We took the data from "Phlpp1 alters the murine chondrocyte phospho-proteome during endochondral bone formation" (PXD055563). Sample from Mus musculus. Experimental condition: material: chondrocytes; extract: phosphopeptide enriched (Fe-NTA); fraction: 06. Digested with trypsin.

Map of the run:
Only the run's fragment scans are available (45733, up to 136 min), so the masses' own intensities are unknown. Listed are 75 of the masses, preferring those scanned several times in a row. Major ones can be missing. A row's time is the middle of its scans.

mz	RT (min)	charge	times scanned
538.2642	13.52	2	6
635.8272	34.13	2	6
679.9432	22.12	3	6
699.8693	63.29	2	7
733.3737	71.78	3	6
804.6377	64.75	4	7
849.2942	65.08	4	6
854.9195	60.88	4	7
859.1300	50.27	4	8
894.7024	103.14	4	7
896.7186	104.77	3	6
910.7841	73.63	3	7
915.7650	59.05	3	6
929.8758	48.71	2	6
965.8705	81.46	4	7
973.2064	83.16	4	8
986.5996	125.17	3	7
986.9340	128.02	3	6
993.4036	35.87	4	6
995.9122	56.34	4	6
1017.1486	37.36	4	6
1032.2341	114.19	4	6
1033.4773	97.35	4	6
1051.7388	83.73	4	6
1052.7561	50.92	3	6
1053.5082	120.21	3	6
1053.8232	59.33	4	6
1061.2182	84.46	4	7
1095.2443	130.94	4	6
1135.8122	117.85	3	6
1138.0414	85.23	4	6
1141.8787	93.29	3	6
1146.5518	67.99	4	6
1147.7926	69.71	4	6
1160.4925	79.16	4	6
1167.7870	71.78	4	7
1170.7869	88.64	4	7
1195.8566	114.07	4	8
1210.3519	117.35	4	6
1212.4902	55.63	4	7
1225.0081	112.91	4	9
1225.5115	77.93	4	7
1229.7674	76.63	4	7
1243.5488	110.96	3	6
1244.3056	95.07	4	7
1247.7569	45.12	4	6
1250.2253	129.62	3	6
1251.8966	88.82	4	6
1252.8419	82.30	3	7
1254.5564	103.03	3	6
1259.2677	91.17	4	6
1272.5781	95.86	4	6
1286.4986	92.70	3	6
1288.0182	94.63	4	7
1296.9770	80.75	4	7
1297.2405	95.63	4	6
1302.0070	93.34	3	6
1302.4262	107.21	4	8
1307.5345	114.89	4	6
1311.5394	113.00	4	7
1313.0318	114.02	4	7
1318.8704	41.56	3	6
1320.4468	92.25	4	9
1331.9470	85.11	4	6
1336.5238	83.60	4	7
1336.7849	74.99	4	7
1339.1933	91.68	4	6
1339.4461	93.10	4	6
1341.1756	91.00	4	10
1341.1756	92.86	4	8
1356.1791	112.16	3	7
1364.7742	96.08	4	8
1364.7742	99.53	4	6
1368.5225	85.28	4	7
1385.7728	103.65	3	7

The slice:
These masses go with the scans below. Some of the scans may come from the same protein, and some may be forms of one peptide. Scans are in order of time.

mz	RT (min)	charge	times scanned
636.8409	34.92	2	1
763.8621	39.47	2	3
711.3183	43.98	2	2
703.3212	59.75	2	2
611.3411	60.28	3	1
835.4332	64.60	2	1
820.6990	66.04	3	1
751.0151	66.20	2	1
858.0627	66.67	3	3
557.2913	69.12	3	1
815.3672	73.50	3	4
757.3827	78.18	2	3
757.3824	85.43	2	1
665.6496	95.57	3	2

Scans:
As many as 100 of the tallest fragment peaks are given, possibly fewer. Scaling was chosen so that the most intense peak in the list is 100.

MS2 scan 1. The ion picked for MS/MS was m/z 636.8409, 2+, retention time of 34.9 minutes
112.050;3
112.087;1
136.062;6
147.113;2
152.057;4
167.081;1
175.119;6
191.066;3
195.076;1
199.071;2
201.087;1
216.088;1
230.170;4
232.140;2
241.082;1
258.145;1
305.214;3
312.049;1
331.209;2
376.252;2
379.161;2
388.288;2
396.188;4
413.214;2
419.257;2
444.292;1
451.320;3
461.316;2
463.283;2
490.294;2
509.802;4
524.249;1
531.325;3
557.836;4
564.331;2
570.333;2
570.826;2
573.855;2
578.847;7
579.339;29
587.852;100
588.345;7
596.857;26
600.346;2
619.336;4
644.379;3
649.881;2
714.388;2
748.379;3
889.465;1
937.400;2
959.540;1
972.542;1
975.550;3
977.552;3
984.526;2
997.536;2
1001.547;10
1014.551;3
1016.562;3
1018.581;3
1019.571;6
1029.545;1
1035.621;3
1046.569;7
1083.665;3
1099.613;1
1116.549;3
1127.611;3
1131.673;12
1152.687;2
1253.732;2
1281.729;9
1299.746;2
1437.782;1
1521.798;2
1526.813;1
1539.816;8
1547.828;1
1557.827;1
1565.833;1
Ion assignments: {"immonium R-17": 112.087, "y1": 175.119, "y2": 232.140, "intact tag": 305.214, "y3": 331.209, "y4": 444.292, "b1": 461.316, "y5": 531.325, "p-98^2": 587.852, "y6-98": 600.346, "b3-98": 644.379, "y7-98": 714.388}
Top candidate: (tmtpro)-RNS(ph)SLVGR (prob. 95%)

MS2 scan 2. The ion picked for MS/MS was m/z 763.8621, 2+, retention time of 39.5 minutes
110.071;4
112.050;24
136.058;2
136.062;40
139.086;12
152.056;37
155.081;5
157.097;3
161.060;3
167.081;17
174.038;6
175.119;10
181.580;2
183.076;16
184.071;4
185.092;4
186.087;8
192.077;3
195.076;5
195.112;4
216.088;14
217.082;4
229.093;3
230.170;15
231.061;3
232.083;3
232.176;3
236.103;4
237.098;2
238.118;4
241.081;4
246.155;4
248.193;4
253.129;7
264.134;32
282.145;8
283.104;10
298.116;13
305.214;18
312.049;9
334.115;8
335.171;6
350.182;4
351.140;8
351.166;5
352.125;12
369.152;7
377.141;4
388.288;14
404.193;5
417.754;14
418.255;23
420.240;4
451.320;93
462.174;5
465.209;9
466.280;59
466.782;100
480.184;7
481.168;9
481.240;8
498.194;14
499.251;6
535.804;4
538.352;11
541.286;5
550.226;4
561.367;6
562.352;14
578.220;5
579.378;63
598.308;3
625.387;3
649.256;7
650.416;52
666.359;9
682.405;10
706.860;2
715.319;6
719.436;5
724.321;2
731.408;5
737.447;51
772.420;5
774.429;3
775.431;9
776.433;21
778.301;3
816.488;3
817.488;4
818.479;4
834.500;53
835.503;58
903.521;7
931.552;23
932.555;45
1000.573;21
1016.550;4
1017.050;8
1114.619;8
Ion assignments: {"b2-18": 183.076, "PPS-18 internal": 264.134, "PPS internal": 282.145, "intact tag": 305.214, "y5^2": 417.754, "y1": 451.320, "y6^2": 466.280, "PPSAQ internal": 481.240, "b5-98": 498.194, "y2-18": 561.367, "y2-17": 562.352, "y2": 579.378, "y3": 650.416, "y4-18": 719.436, "y4": 737.447, "y5-18": 816.488, "y5": 834.500, "y6": 931.552, "y7-98": 1000.573, "y8-98": 1114.619}
Top candidate: (ac)-SANNS(ph)PPSAQK(tmtpro) (prob. 99%)

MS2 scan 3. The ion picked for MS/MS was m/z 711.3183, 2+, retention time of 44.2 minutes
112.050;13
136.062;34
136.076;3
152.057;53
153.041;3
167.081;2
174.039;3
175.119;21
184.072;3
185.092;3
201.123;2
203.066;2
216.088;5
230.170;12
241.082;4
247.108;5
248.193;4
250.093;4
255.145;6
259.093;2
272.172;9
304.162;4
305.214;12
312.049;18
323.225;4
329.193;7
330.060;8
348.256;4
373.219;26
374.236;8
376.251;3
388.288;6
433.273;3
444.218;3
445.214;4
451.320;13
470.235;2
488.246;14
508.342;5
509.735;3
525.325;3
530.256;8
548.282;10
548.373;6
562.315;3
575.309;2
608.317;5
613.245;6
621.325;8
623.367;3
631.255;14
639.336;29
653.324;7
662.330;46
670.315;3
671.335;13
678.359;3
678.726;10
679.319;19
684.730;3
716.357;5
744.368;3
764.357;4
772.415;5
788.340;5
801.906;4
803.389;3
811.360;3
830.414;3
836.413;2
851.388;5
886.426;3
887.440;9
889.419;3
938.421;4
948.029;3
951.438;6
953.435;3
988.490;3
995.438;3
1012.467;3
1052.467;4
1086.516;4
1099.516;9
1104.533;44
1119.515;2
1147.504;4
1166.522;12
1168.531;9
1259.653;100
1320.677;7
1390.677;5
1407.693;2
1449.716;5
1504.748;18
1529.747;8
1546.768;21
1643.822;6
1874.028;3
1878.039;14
Ion assignments: {"y1": 175.119, "y2-17": 255.145, "y2": 272.172, "intact tag": 305.214, "y3": 373.219, "a1": 444.218, "y4-18": 470.235, "y4": 488.246, "p-98^2": 662.330, "p-64^2": 679.319, "y6": 716.357, "y7": 803.389, "b5-98": 836.413, "y8-64": 886.426, "b6-98": 951.438}
Top candidate: (tmtpro)-S(ph)M(ox)SIDDTPR (prob. 98%)

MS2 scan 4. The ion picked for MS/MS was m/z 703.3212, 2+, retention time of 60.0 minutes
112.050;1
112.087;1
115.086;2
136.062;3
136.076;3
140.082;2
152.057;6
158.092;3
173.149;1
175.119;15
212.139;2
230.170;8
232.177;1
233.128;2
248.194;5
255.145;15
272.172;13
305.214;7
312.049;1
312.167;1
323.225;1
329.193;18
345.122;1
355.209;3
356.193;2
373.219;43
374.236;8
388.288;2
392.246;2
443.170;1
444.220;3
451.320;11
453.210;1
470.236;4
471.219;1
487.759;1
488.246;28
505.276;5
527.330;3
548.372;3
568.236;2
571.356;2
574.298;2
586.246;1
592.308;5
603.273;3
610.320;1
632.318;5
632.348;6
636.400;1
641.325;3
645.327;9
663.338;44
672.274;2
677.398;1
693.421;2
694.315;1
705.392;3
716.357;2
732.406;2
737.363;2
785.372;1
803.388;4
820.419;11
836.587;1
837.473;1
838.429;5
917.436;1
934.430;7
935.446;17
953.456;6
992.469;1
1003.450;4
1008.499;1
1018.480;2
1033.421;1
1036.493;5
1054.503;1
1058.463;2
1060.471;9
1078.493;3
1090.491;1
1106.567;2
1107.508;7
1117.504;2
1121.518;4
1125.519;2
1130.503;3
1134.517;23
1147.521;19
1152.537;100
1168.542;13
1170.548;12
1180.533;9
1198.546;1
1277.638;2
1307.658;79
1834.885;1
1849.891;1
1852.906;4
Relative to scan 3, the neutral mass is about 15.99 Da lighter. Shared peaks include scan 3's y1, y2, y3, y4, y6 and y7.
Ion assignments: {"immonium R-17": 112.087, "y1-17": 158.092, "y1": 175.119, "y2-17": 255.145, "y2": 272.172, "intact tag": 305.214, "y3-18": 355.209, "y3-17": 356.193, "y3": 373.219, "a1": 444.220, "y4-18": 470.236, "y4-17": 471.219, "y4": 488.246, "b2-98": 505.276, "y5-17": 586.246, "b3-98": 592.308, "y5": 603.273, "b3-18": 672.274, "p-18^2": 694.315, "b4-98": 705.392, "y6": 716.357, "y7": 803.388, "b5-98": 820.419, "y8": 934.430, "b6-98": 935.446, "b6": 1033.421, "b7-98": 1036.493}
Top candidate: (tmtpro)-S(ph)MSIDDTPR (prob. 99%)

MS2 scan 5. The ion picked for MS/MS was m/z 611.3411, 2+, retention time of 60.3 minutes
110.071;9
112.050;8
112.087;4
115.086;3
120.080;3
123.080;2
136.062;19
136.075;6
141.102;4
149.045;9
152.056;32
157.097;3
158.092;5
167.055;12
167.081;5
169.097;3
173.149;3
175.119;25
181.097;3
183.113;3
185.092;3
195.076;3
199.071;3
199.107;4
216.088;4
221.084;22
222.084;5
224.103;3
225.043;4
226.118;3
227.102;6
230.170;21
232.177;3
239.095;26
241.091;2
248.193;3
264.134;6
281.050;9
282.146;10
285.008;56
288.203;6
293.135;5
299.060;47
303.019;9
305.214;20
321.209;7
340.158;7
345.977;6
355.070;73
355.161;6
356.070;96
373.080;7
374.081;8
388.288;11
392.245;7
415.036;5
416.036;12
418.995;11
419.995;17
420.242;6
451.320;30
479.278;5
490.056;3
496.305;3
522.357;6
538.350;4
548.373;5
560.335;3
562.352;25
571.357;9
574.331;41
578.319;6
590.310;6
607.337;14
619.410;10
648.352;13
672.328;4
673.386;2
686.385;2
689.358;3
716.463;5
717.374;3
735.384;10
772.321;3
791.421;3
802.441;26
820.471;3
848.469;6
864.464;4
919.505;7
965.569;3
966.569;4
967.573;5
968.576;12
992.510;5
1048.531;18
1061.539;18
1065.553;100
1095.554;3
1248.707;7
Ion assignments: {"immonium R-17": 112.087, "y1-17": 158.092, "y1": 175.119, "intact tag": 305.214, "a1": 392.245, "b1": 420.242, "y5": 574.331, "b3": 648.352, "y6-17": 672.328, "y6": 689.358, "b4-18": 717.374, "b4": 735.384, "y7": 802.441, "a5": 820.471, "b5": 848.469, "b6": 919.505}
Top candidate: (tmtpro)-DIDSLAQR (prob. 90%)

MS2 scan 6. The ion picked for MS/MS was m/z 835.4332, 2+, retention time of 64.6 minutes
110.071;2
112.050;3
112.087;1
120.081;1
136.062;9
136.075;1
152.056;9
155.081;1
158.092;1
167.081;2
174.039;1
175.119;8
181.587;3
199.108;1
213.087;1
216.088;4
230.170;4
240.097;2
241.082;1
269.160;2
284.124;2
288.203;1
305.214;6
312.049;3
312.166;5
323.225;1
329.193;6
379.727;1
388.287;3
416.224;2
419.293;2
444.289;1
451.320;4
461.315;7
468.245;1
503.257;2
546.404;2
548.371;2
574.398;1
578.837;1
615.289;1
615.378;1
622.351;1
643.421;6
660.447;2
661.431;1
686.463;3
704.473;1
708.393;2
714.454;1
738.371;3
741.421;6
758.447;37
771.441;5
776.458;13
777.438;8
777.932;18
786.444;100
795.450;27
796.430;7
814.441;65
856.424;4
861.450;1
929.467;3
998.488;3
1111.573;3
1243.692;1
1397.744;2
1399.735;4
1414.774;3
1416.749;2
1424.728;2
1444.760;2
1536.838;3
Ion assignments: {"immonium R-17": 112.087, "PG internal": 155.081, "y1-17": 158.092, "y1": 175.119, "DP internal": 213.087, "intact tag": 305.214, "y3-17": 312.166, "y3": 329.193, "y4": 416.224, "b1": 461.315, "y5": 503.257, "a2": 546.404, "b2": 574.398, "b8-98^2": 578.837, "b9-98^2": 622.351, "b3-98": 643.421, "b4-98": 758.447, "p-98^2": 786.444, "y8-18": 796.430, "y8": 814.441, "b4": 856.424, "y9": 929.467, "y10-98": 998.488, "y11-98": 1111.573, "b9-98": 1243.692}
Top candidate: (tmtpro)-RIS(ph)DPLTSSPGR (prob. 99%)

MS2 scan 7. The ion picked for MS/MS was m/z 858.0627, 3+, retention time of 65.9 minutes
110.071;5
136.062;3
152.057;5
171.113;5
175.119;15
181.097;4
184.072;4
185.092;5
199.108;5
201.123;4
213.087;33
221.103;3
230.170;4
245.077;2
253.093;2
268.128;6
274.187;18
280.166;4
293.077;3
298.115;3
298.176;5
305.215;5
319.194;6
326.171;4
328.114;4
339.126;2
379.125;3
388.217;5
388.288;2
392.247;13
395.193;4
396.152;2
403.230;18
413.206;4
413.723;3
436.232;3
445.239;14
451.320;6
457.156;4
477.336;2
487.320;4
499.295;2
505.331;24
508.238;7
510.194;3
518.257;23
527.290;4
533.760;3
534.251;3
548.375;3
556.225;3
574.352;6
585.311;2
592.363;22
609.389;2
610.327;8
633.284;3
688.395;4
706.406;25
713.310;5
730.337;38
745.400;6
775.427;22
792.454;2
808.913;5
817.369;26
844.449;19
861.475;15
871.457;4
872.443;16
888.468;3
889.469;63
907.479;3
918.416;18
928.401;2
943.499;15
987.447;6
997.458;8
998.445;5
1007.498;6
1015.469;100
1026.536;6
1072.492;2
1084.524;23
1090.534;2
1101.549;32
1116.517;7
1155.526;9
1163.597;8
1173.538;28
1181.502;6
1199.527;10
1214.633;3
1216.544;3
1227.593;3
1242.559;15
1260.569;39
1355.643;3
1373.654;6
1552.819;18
Ion assignments: {"TP-28 internal": 171.113, "y1": 175.119, "TP-18 internal": 181.097, "SP internal": 185.092, "TP internal": 199.108, "LS internal": 201.123, "PD internal": 213.087, "DE internal": 245.077, "y2": 274.187, "intact tag": 305.215, "PDI internal": 326.171, "PDD internal": 328.114, "b1": 392.247, "y3": 403.230, "PDIS internal": 413.206, "PDDE internal": 457.156, "a2": 477.336, "b2-18": 487.320, "b2": 505.331, "y9^2": 508.238, "y4": 518.257, "PDDEV internal": 556.225, "b3-18": 574.352, "b3": 592.363, "y5": 633.284, "b4-18": 688.395, "b4": 706.406, "y6-17": 713.310, "y6": 730.337, "b5-98": 775.427, "y7": 817.369, "b6-98": 889.469, "y8": 918.416, "b6": 987.447, "y9-18": 997.458, "y9-17": 998.445, "y9": 1015.469, "b8-98": 1101.549, "y10": 1116.517, "y11-18": 1155.526, "y11": 1173.538, "b8": 1199.527, "b9-98": 1214.633, "y12-18": 1242.559, "y12": 1260.569, "y13-18": 1355.643, "y13": 1373.654}
Top candidate: (tmtpro)-SLSNS(ph)NPDISGTPTSPDDEVR (prob. 99%)

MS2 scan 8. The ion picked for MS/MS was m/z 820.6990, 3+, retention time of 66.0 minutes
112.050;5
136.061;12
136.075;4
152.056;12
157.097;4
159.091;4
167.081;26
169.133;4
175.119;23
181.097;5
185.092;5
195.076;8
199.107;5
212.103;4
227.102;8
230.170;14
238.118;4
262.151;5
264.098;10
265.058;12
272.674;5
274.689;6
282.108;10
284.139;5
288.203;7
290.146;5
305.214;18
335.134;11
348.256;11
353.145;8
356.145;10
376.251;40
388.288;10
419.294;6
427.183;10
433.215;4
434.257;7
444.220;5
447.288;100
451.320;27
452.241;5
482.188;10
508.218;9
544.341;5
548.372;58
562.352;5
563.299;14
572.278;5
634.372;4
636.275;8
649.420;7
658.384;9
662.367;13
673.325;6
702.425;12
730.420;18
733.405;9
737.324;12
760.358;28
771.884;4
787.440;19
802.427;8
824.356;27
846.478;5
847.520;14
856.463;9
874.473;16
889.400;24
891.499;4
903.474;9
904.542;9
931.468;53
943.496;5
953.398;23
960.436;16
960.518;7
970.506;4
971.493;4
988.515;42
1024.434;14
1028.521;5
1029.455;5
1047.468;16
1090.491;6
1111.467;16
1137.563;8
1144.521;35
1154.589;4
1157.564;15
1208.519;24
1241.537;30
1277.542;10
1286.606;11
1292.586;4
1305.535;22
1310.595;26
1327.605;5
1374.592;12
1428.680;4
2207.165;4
Ion assignments: {"immonium W": 159.091, "y1": 175.119, "y2": 290.146, "intact tag": 305.214, "a1": 348.256, "b1": 376.251, "a2": 419.294, "y4-64": 444.220, "b2": 447.288, "y4": 508.218, "b3": 544.341, "y5-64": 572.278, "y5": 636.275, "y6-64": 673.325, "a4": 702.425, "b4": 730.420, "y6": 737.324, "y7-64": 760.358, "b5": 787.440, "y7": 824.356, "a6": 846.478, "b6-18": 856.463, "b6": 874.473, "y8-64": 889.400, "y8": 953.398, "y9-64": 960.436, "a7": 960.518, "b7-18": 970.506, "b7-17": 971.493, "b7": 988.515, "y9": 1024.434, "y10-64": 1047.468, "y10": 1111.467, "y11-64": 1144.521, "b9-98": 1154.589, "y11": 1208.519, "y12-98": 1277.542, "y13-98": 1374.592}
Top candidate: (tmtpro)-AAPWGSNPS(ph)PSAESTQAM(ox)DR (prob. 99%)

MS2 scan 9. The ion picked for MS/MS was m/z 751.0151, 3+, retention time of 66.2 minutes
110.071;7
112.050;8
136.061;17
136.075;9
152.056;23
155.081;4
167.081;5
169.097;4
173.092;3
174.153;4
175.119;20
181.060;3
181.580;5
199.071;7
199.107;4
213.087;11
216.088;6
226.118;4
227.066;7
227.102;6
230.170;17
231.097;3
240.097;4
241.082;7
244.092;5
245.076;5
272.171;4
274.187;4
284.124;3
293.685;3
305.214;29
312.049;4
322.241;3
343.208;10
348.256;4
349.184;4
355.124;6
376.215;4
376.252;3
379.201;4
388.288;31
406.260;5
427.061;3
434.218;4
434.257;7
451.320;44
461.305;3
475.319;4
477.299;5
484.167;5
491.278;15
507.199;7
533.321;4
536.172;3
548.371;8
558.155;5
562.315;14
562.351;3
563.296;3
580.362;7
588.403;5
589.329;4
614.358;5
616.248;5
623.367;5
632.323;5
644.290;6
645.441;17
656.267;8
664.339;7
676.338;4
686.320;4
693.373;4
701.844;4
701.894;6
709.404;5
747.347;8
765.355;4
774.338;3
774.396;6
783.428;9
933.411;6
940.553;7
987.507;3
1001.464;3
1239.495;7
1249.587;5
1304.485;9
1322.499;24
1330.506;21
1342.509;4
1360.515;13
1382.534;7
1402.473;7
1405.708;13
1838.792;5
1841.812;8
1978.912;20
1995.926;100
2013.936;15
Ion assignments: {"immonium Y": 136.075, "y1": 175.119, "intact tag": 305.214, "y3": 343.208, "y6^2": 379.201, "b2": 475.319, "b3": 588.403, "y8": 1001.464}
Top candidate: (tmtpro)-GLLY(ph)DSSEEDEERPAR as its M+1 isotope (prob. 20%); (tmtpro)-GLLYDS(ph)SEEDEERPAR as its M+1 isotope (prob. 10%); (tmtpro)-GLLYDSS(ph)EEDEERPAR as its M+1 isotope (prob. 5%)

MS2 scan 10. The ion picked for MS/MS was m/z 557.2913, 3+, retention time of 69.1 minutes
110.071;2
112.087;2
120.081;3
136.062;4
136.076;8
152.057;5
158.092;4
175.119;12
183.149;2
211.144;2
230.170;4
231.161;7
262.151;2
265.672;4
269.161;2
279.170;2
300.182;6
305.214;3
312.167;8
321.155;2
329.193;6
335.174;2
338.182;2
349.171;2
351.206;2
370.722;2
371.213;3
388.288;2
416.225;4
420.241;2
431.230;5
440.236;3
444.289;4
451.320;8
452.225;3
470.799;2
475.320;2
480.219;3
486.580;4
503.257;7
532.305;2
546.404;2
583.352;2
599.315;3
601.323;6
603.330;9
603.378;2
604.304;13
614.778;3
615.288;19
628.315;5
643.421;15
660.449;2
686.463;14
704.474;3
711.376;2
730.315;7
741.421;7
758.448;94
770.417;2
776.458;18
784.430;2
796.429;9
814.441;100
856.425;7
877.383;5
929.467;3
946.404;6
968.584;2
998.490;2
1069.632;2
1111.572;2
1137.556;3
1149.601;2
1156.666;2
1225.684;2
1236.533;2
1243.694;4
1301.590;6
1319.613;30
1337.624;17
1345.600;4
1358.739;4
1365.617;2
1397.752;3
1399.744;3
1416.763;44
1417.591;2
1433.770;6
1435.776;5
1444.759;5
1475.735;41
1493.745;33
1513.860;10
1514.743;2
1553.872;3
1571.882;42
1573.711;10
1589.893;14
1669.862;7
The same neutral mass as scan 6, in a different charge state, but 5 min later. The peaks in common include scan 6's b4, y1, y3, y4, y5, y8 and y9.
Ion assignments: {"immonium R-17": 112.087, "y1-17": 158.092, "y1": 175.119, "b1^2": 231.161, "intact tag": 305.214, "y3-17": 312.167, "y3": 329.193, "y4": 416.225, "y5": 503.257, "a2": 546.404, "y6": 604.304, "b3-98": 643.421, "b4-98": 758.448, "y8-18": 796.429, "y8": 814.441, "b4": 856.425, "y9": 929.467, "b6-98": 968.584, "y10-98": 998.490, "b7-98": 1069.632, "y11-98": 1111.572, "b7-18": 1149.601, "b8-98": 1156.666, "b9-98": 1243.694, "p": 1669.862}
Top candidate: (tmtpro)-RIS(ph)DPLTSSPGR (prob. 99%)

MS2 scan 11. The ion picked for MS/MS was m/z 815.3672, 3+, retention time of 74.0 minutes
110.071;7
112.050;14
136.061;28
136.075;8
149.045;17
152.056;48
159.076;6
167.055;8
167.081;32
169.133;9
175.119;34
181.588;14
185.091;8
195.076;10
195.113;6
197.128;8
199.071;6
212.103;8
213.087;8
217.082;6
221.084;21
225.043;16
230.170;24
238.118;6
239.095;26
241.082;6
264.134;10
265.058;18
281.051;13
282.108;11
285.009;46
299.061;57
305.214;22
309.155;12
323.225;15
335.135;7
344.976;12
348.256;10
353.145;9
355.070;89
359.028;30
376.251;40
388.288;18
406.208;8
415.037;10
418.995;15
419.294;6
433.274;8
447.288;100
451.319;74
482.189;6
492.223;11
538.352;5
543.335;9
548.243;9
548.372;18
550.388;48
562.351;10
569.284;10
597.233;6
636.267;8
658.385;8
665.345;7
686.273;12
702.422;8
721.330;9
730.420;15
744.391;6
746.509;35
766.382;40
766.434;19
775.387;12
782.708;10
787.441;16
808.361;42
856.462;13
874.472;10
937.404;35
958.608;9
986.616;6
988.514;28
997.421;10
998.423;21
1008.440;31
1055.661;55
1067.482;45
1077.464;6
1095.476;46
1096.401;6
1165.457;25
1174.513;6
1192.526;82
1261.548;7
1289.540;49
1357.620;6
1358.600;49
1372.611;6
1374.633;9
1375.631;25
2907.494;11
Against scan 8, this peptide measures about 16.00 Da lighter. Recurring here: that scan's b1, b2, b4, b5, b6, b7 and y1. Shifted by that mass: scan 8's y4 to 492.223, y6 to 721.330, y7 to 808.361, y8 to 937.404, y9 to 1008.440.
Ion assignments: {"y1": 175.119, "intact tag": 305.214, "a1": 348.256, "b1": 376.251, "a2": 419.294, "b2": 447.288, "y4": 492.223, "y10^2": 548.243, "a4": 702.422, "y6": 721.330, "b4": 730.420, "p-98^3": 782.708, "b5": 787.441, "y7": 808.361, "b6-18": 856.462, "b6": 874.472, "y8": 937.404, "b7": 988.514, "y9": 1008.440, "y10-18": 1077.464, "y10": 1095.476, "y11-18": 1174.513, "y11": 1192.526, "y12-98": 1261.548, "y13-98": 1358.600}
Top candidate: (tmtpro)-AAPWGSNPS(ph)PSAESTQAMDR (prob. 99%)

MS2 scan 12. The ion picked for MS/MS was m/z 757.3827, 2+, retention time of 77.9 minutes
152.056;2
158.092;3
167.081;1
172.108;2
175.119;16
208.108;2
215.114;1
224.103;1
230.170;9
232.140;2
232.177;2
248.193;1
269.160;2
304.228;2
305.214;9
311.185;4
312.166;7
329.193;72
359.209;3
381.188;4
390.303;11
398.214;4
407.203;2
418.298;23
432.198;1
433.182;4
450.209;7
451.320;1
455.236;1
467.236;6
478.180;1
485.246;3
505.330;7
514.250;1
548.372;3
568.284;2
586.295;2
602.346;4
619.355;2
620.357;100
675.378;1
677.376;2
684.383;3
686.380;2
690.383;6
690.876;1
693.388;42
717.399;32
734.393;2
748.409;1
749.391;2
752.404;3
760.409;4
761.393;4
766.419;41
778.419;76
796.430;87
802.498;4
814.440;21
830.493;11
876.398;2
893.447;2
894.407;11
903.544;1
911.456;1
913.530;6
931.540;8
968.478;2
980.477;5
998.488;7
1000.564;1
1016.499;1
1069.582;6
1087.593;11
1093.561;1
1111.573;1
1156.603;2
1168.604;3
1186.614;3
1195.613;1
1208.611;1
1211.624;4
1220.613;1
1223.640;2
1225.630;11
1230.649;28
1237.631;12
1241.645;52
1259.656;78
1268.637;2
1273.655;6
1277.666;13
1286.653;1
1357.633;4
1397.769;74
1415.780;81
Compared with scan 6, this peptide measures about 156.10 Da lighter. The peaks in common include scan 6's y1 and y3. Shifted by that mass: that scan's b2 to 418.298 (b1 here).
Ion assignments: {"y1-17": 158.092, "y1": 175.119, "y2-17": 215.114, "y2": 232.140, "intact tag": 305.214, "y3-18": 311.185, "y3-17": 312.166, "y3": 329.193, "a1": 390.303, "y4-98": 398.214, "b1": 418.298, "y4-18": 478.180, "y5-98": 485.246, "b2": 505.330, "y6-98": 586.295, "b3-18": 602.346, "b3": 620.357, "y8-98": 796.430, "a5": 802.498, "b5": 830.493, "y8-18": 876.398, "y8": 894.407, "a6": 903.544, "y9-98": 911.456, "b6-18": 913.530, "b6": 931.540, "y10-98": 998.488, "b7-18": 1000.564, "b8-98": 1087.593}
Top candidate: (tmtpro)-ISDPLTSS(ph)PGR (prob. 95%)

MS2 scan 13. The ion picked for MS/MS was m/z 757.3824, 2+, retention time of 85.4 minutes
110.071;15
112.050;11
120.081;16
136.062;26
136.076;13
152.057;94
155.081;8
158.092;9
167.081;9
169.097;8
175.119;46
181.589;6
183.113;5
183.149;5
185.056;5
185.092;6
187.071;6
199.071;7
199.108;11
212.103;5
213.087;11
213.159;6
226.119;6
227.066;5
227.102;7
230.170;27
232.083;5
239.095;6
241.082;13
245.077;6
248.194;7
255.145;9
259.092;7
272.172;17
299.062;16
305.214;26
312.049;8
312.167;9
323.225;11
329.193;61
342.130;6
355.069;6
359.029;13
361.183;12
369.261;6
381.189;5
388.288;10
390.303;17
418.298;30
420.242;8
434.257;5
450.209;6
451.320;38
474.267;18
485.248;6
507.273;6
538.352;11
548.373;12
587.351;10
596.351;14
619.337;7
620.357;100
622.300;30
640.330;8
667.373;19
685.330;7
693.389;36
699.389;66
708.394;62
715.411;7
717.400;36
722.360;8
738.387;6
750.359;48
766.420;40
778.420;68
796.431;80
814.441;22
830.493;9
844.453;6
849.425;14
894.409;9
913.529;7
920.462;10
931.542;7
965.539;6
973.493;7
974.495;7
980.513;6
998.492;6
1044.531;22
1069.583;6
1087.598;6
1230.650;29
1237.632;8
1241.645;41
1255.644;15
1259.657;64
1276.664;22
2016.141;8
The same precursor as scan 12, but 8 min later. Recurring here: that scan's b1, b3, b5, b6, y1, y3 and y8.
Ion assignments: {"y1-17": 158.092, "y1": 175.119, "intact tag": 305.214, "y3-17": 312.167, "y3": 329.193, "a1": 390.303, "b1": 418.298, "y5-98": 485.248, "b3": 620.357, "p-98^2": 708.394, "y8-98": 796.431, "b5": 830.493, "y8": 894.409, "b6-18": 913.529, "b6": 931.542, "y10-98": 998.492, "b8-98": 1087.598}
Top candidate: (tmtpro)-ISDPLTSS(ph)PGR (prob. 90%); (tmtpro)-ISDPLTS(ph)SPGR (prob. 10%)

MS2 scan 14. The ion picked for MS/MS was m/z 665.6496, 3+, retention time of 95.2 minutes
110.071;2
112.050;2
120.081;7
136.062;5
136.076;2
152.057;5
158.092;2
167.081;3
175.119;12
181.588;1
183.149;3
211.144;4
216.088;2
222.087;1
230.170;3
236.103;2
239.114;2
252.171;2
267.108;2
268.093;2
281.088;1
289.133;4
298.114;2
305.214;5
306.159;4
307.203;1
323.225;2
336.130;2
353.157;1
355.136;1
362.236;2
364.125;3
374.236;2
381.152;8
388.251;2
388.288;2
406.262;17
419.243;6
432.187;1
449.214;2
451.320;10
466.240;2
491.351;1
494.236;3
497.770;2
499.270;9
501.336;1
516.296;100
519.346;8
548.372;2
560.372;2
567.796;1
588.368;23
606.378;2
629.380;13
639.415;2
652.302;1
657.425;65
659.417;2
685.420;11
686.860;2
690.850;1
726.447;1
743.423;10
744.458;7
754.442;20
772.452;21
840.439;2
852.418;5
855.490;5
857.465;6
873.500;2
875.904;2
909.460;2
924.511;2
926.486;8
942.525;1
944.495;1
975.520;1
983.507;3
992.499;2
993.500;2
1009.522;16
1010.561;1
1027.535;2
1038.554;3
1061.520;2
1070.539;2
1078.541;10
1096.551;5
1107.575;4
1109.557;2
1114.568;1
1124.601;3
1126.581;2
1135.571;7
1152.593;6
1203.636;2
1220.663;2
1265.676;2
Ion assignments: {"y1-17": 158.092, "y1": 175.119, "IP-28 internal": 183.149, "IP internal": 211.144, "IS(ph) internal": 281.088, "y2-17": 289.133, "intact tag": 305.214, "y2": 306.159, "b1": 406.262, "y3": 419.243, "a2": 491.351, "y4-17": 499.270, "b2-18": 501.336, "y4": 516.296, "b2": 519.346, "b3-98": 588.368, "y5": 629.380, "b4-98": 685.420, "y6": 743.423, "b5-98": 772.452, "y7-17": 840.439, "b5-18": 852.418, "y7": 857.465, "b6-98": 873.500, "y8-98": 926.486, "y9-98": 1027.535, "y10-98": 1114.568}
Top candidate: (tmtpro)-TIS(ph)PSTS(ph)NNIPLMR (prob. 90%)

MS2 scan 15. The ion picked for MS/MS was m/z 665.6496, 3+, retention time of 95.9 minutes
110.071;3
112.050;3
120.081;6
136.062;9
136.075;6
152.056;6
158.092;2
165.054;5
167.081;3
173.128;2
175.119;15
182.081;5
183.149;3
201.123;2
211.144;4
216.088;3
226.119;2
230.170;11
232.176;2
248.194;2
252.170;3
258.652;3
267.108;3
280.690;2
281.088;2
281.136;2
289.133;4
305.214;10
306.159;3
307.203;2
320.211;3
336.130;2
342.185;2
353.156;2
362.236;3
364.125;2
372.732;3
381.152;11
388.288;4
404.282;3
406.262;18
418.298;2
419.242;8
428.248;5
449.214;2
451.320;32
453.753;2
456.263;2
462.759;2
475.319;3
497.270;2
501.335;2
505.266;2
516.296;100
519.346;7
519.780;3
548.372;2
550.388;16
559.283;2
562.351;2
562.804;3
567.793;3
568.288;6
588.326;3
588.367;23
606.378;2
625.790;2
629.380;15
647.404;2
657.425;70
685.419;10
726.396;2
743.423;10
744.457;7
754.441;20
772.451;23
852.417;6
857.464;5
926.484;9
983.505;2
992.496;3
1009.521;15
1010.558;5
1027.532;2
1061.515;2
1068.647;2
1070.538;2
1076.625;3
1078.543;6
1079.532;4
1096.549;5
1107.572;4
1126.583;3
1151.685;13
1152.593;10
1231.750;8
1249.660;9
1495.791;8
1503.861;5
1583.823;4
Same precursor as scan 14. The peaks in common include that scan's b2, y1, y2, y3, y4, y5, y6 and y7.
Ion assignments: {"y1-17": 158.092, "y1": 175.119, "y4^2": 258.652, "y2-17": 289.133, "intact tag": 305.214, "y2": 306.159, "PLM internal": 342.185, "b1": 406.262, "y3": 419.242, "b2-18": 501.335, "y4": 516.296, "b2": 519.346, "b3-98": 588.367, "y5": 629.380, "b4-98": 685.419, "y6-17": 726.396, "y6": 743.423, "b5-98": 772.451, "b5-18": 852.417, "y7": 857.464, "y8-98": 926.484, "y9-98": 1027.532}
Top candidate: (tmtpro)-TIS(ph)PSTS(ph)NNIPLMR (prob. 60%); (tmtpro)-TISPS(ph)TS(ph)NNIPLMR (prob. 30%)

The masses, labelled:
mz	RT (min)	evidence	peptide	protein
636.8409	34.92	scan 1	(tmtpro)-RNS(ph)SLVGR	Dock7
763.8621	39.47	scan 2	(ac)-SANNS(ph)PPSAQK(tmtpro)	Prkd3
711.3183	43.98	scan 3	(tmtpro)-S(ph)M(ox)SIDDTPR	Dock7
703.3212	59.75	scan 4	(tmtpro)-S(ph)MSIDDTPR	Dock7
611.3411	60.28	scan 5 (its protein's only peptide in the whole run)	(tmtpro)-DIDSLAQR	Lman1 (rests on one peptide)
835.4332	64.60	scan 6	(tmtpro)-RIS(ph)DPLTSSPGR	Mcm2
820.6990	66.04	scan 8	(tmtpro)-AAPWGSNPS(ph)PSAESTQAM(ox)DR	Dock7
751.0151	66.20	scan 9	(tmtpro)-GLLY(ph)DSSEEDEERPAR as its M+1 isotope (only a guess)	Mcm2, if the peptide is right
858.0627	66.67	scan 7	(tmtpro)-SLSNS(ph)NPDISGTPTSPDDEVR	Dock7
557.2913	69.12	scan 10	(tmtpro)-RIS(ph)DPLTSSPGR	Mcm2
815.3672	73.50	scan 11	(tmtpro)-AAPWGSNPS(ph)PSAESTQAMDR	Dock7
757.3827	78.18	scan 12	(tmtpro)-ISDPLTSS(ph)PGR	Mcm2
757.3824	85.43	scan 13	(tmtpro)-ISDPLTSS(ph)PGR (site uncertain)	Mcm2
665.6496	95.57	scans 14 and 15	(tmtpro)-TIS(ph)PSTS(ph)NNIPLMR	Prkd3 (or a close relative)

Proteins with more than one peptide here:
- Scans 1, 3, 4, 7, 8 and 11: 4 peptides of Dedicator of cytokinesis protein 7 (Dock7, Q8R1A4). These scans cover residues 180-188, 437-444, 896-916 and 937-956 of its 2130 residues.
- Scans 2, 14 and 15: 2 peptides of Serine/threonine-protein kinase D3 (Prkd3, Q8K1Y2). These scans cover residues 2-12 and 389-402 of its 889 residues. 1 of the peptides could also come from a close relative.
- Scans 6, 10, 12 and 13: 2 peptides of DNA replication licensing factor MCM2 (Mcm2, P97310). These scans cover residues 19-30 of its 904 residues. Scan 9 may belong here too.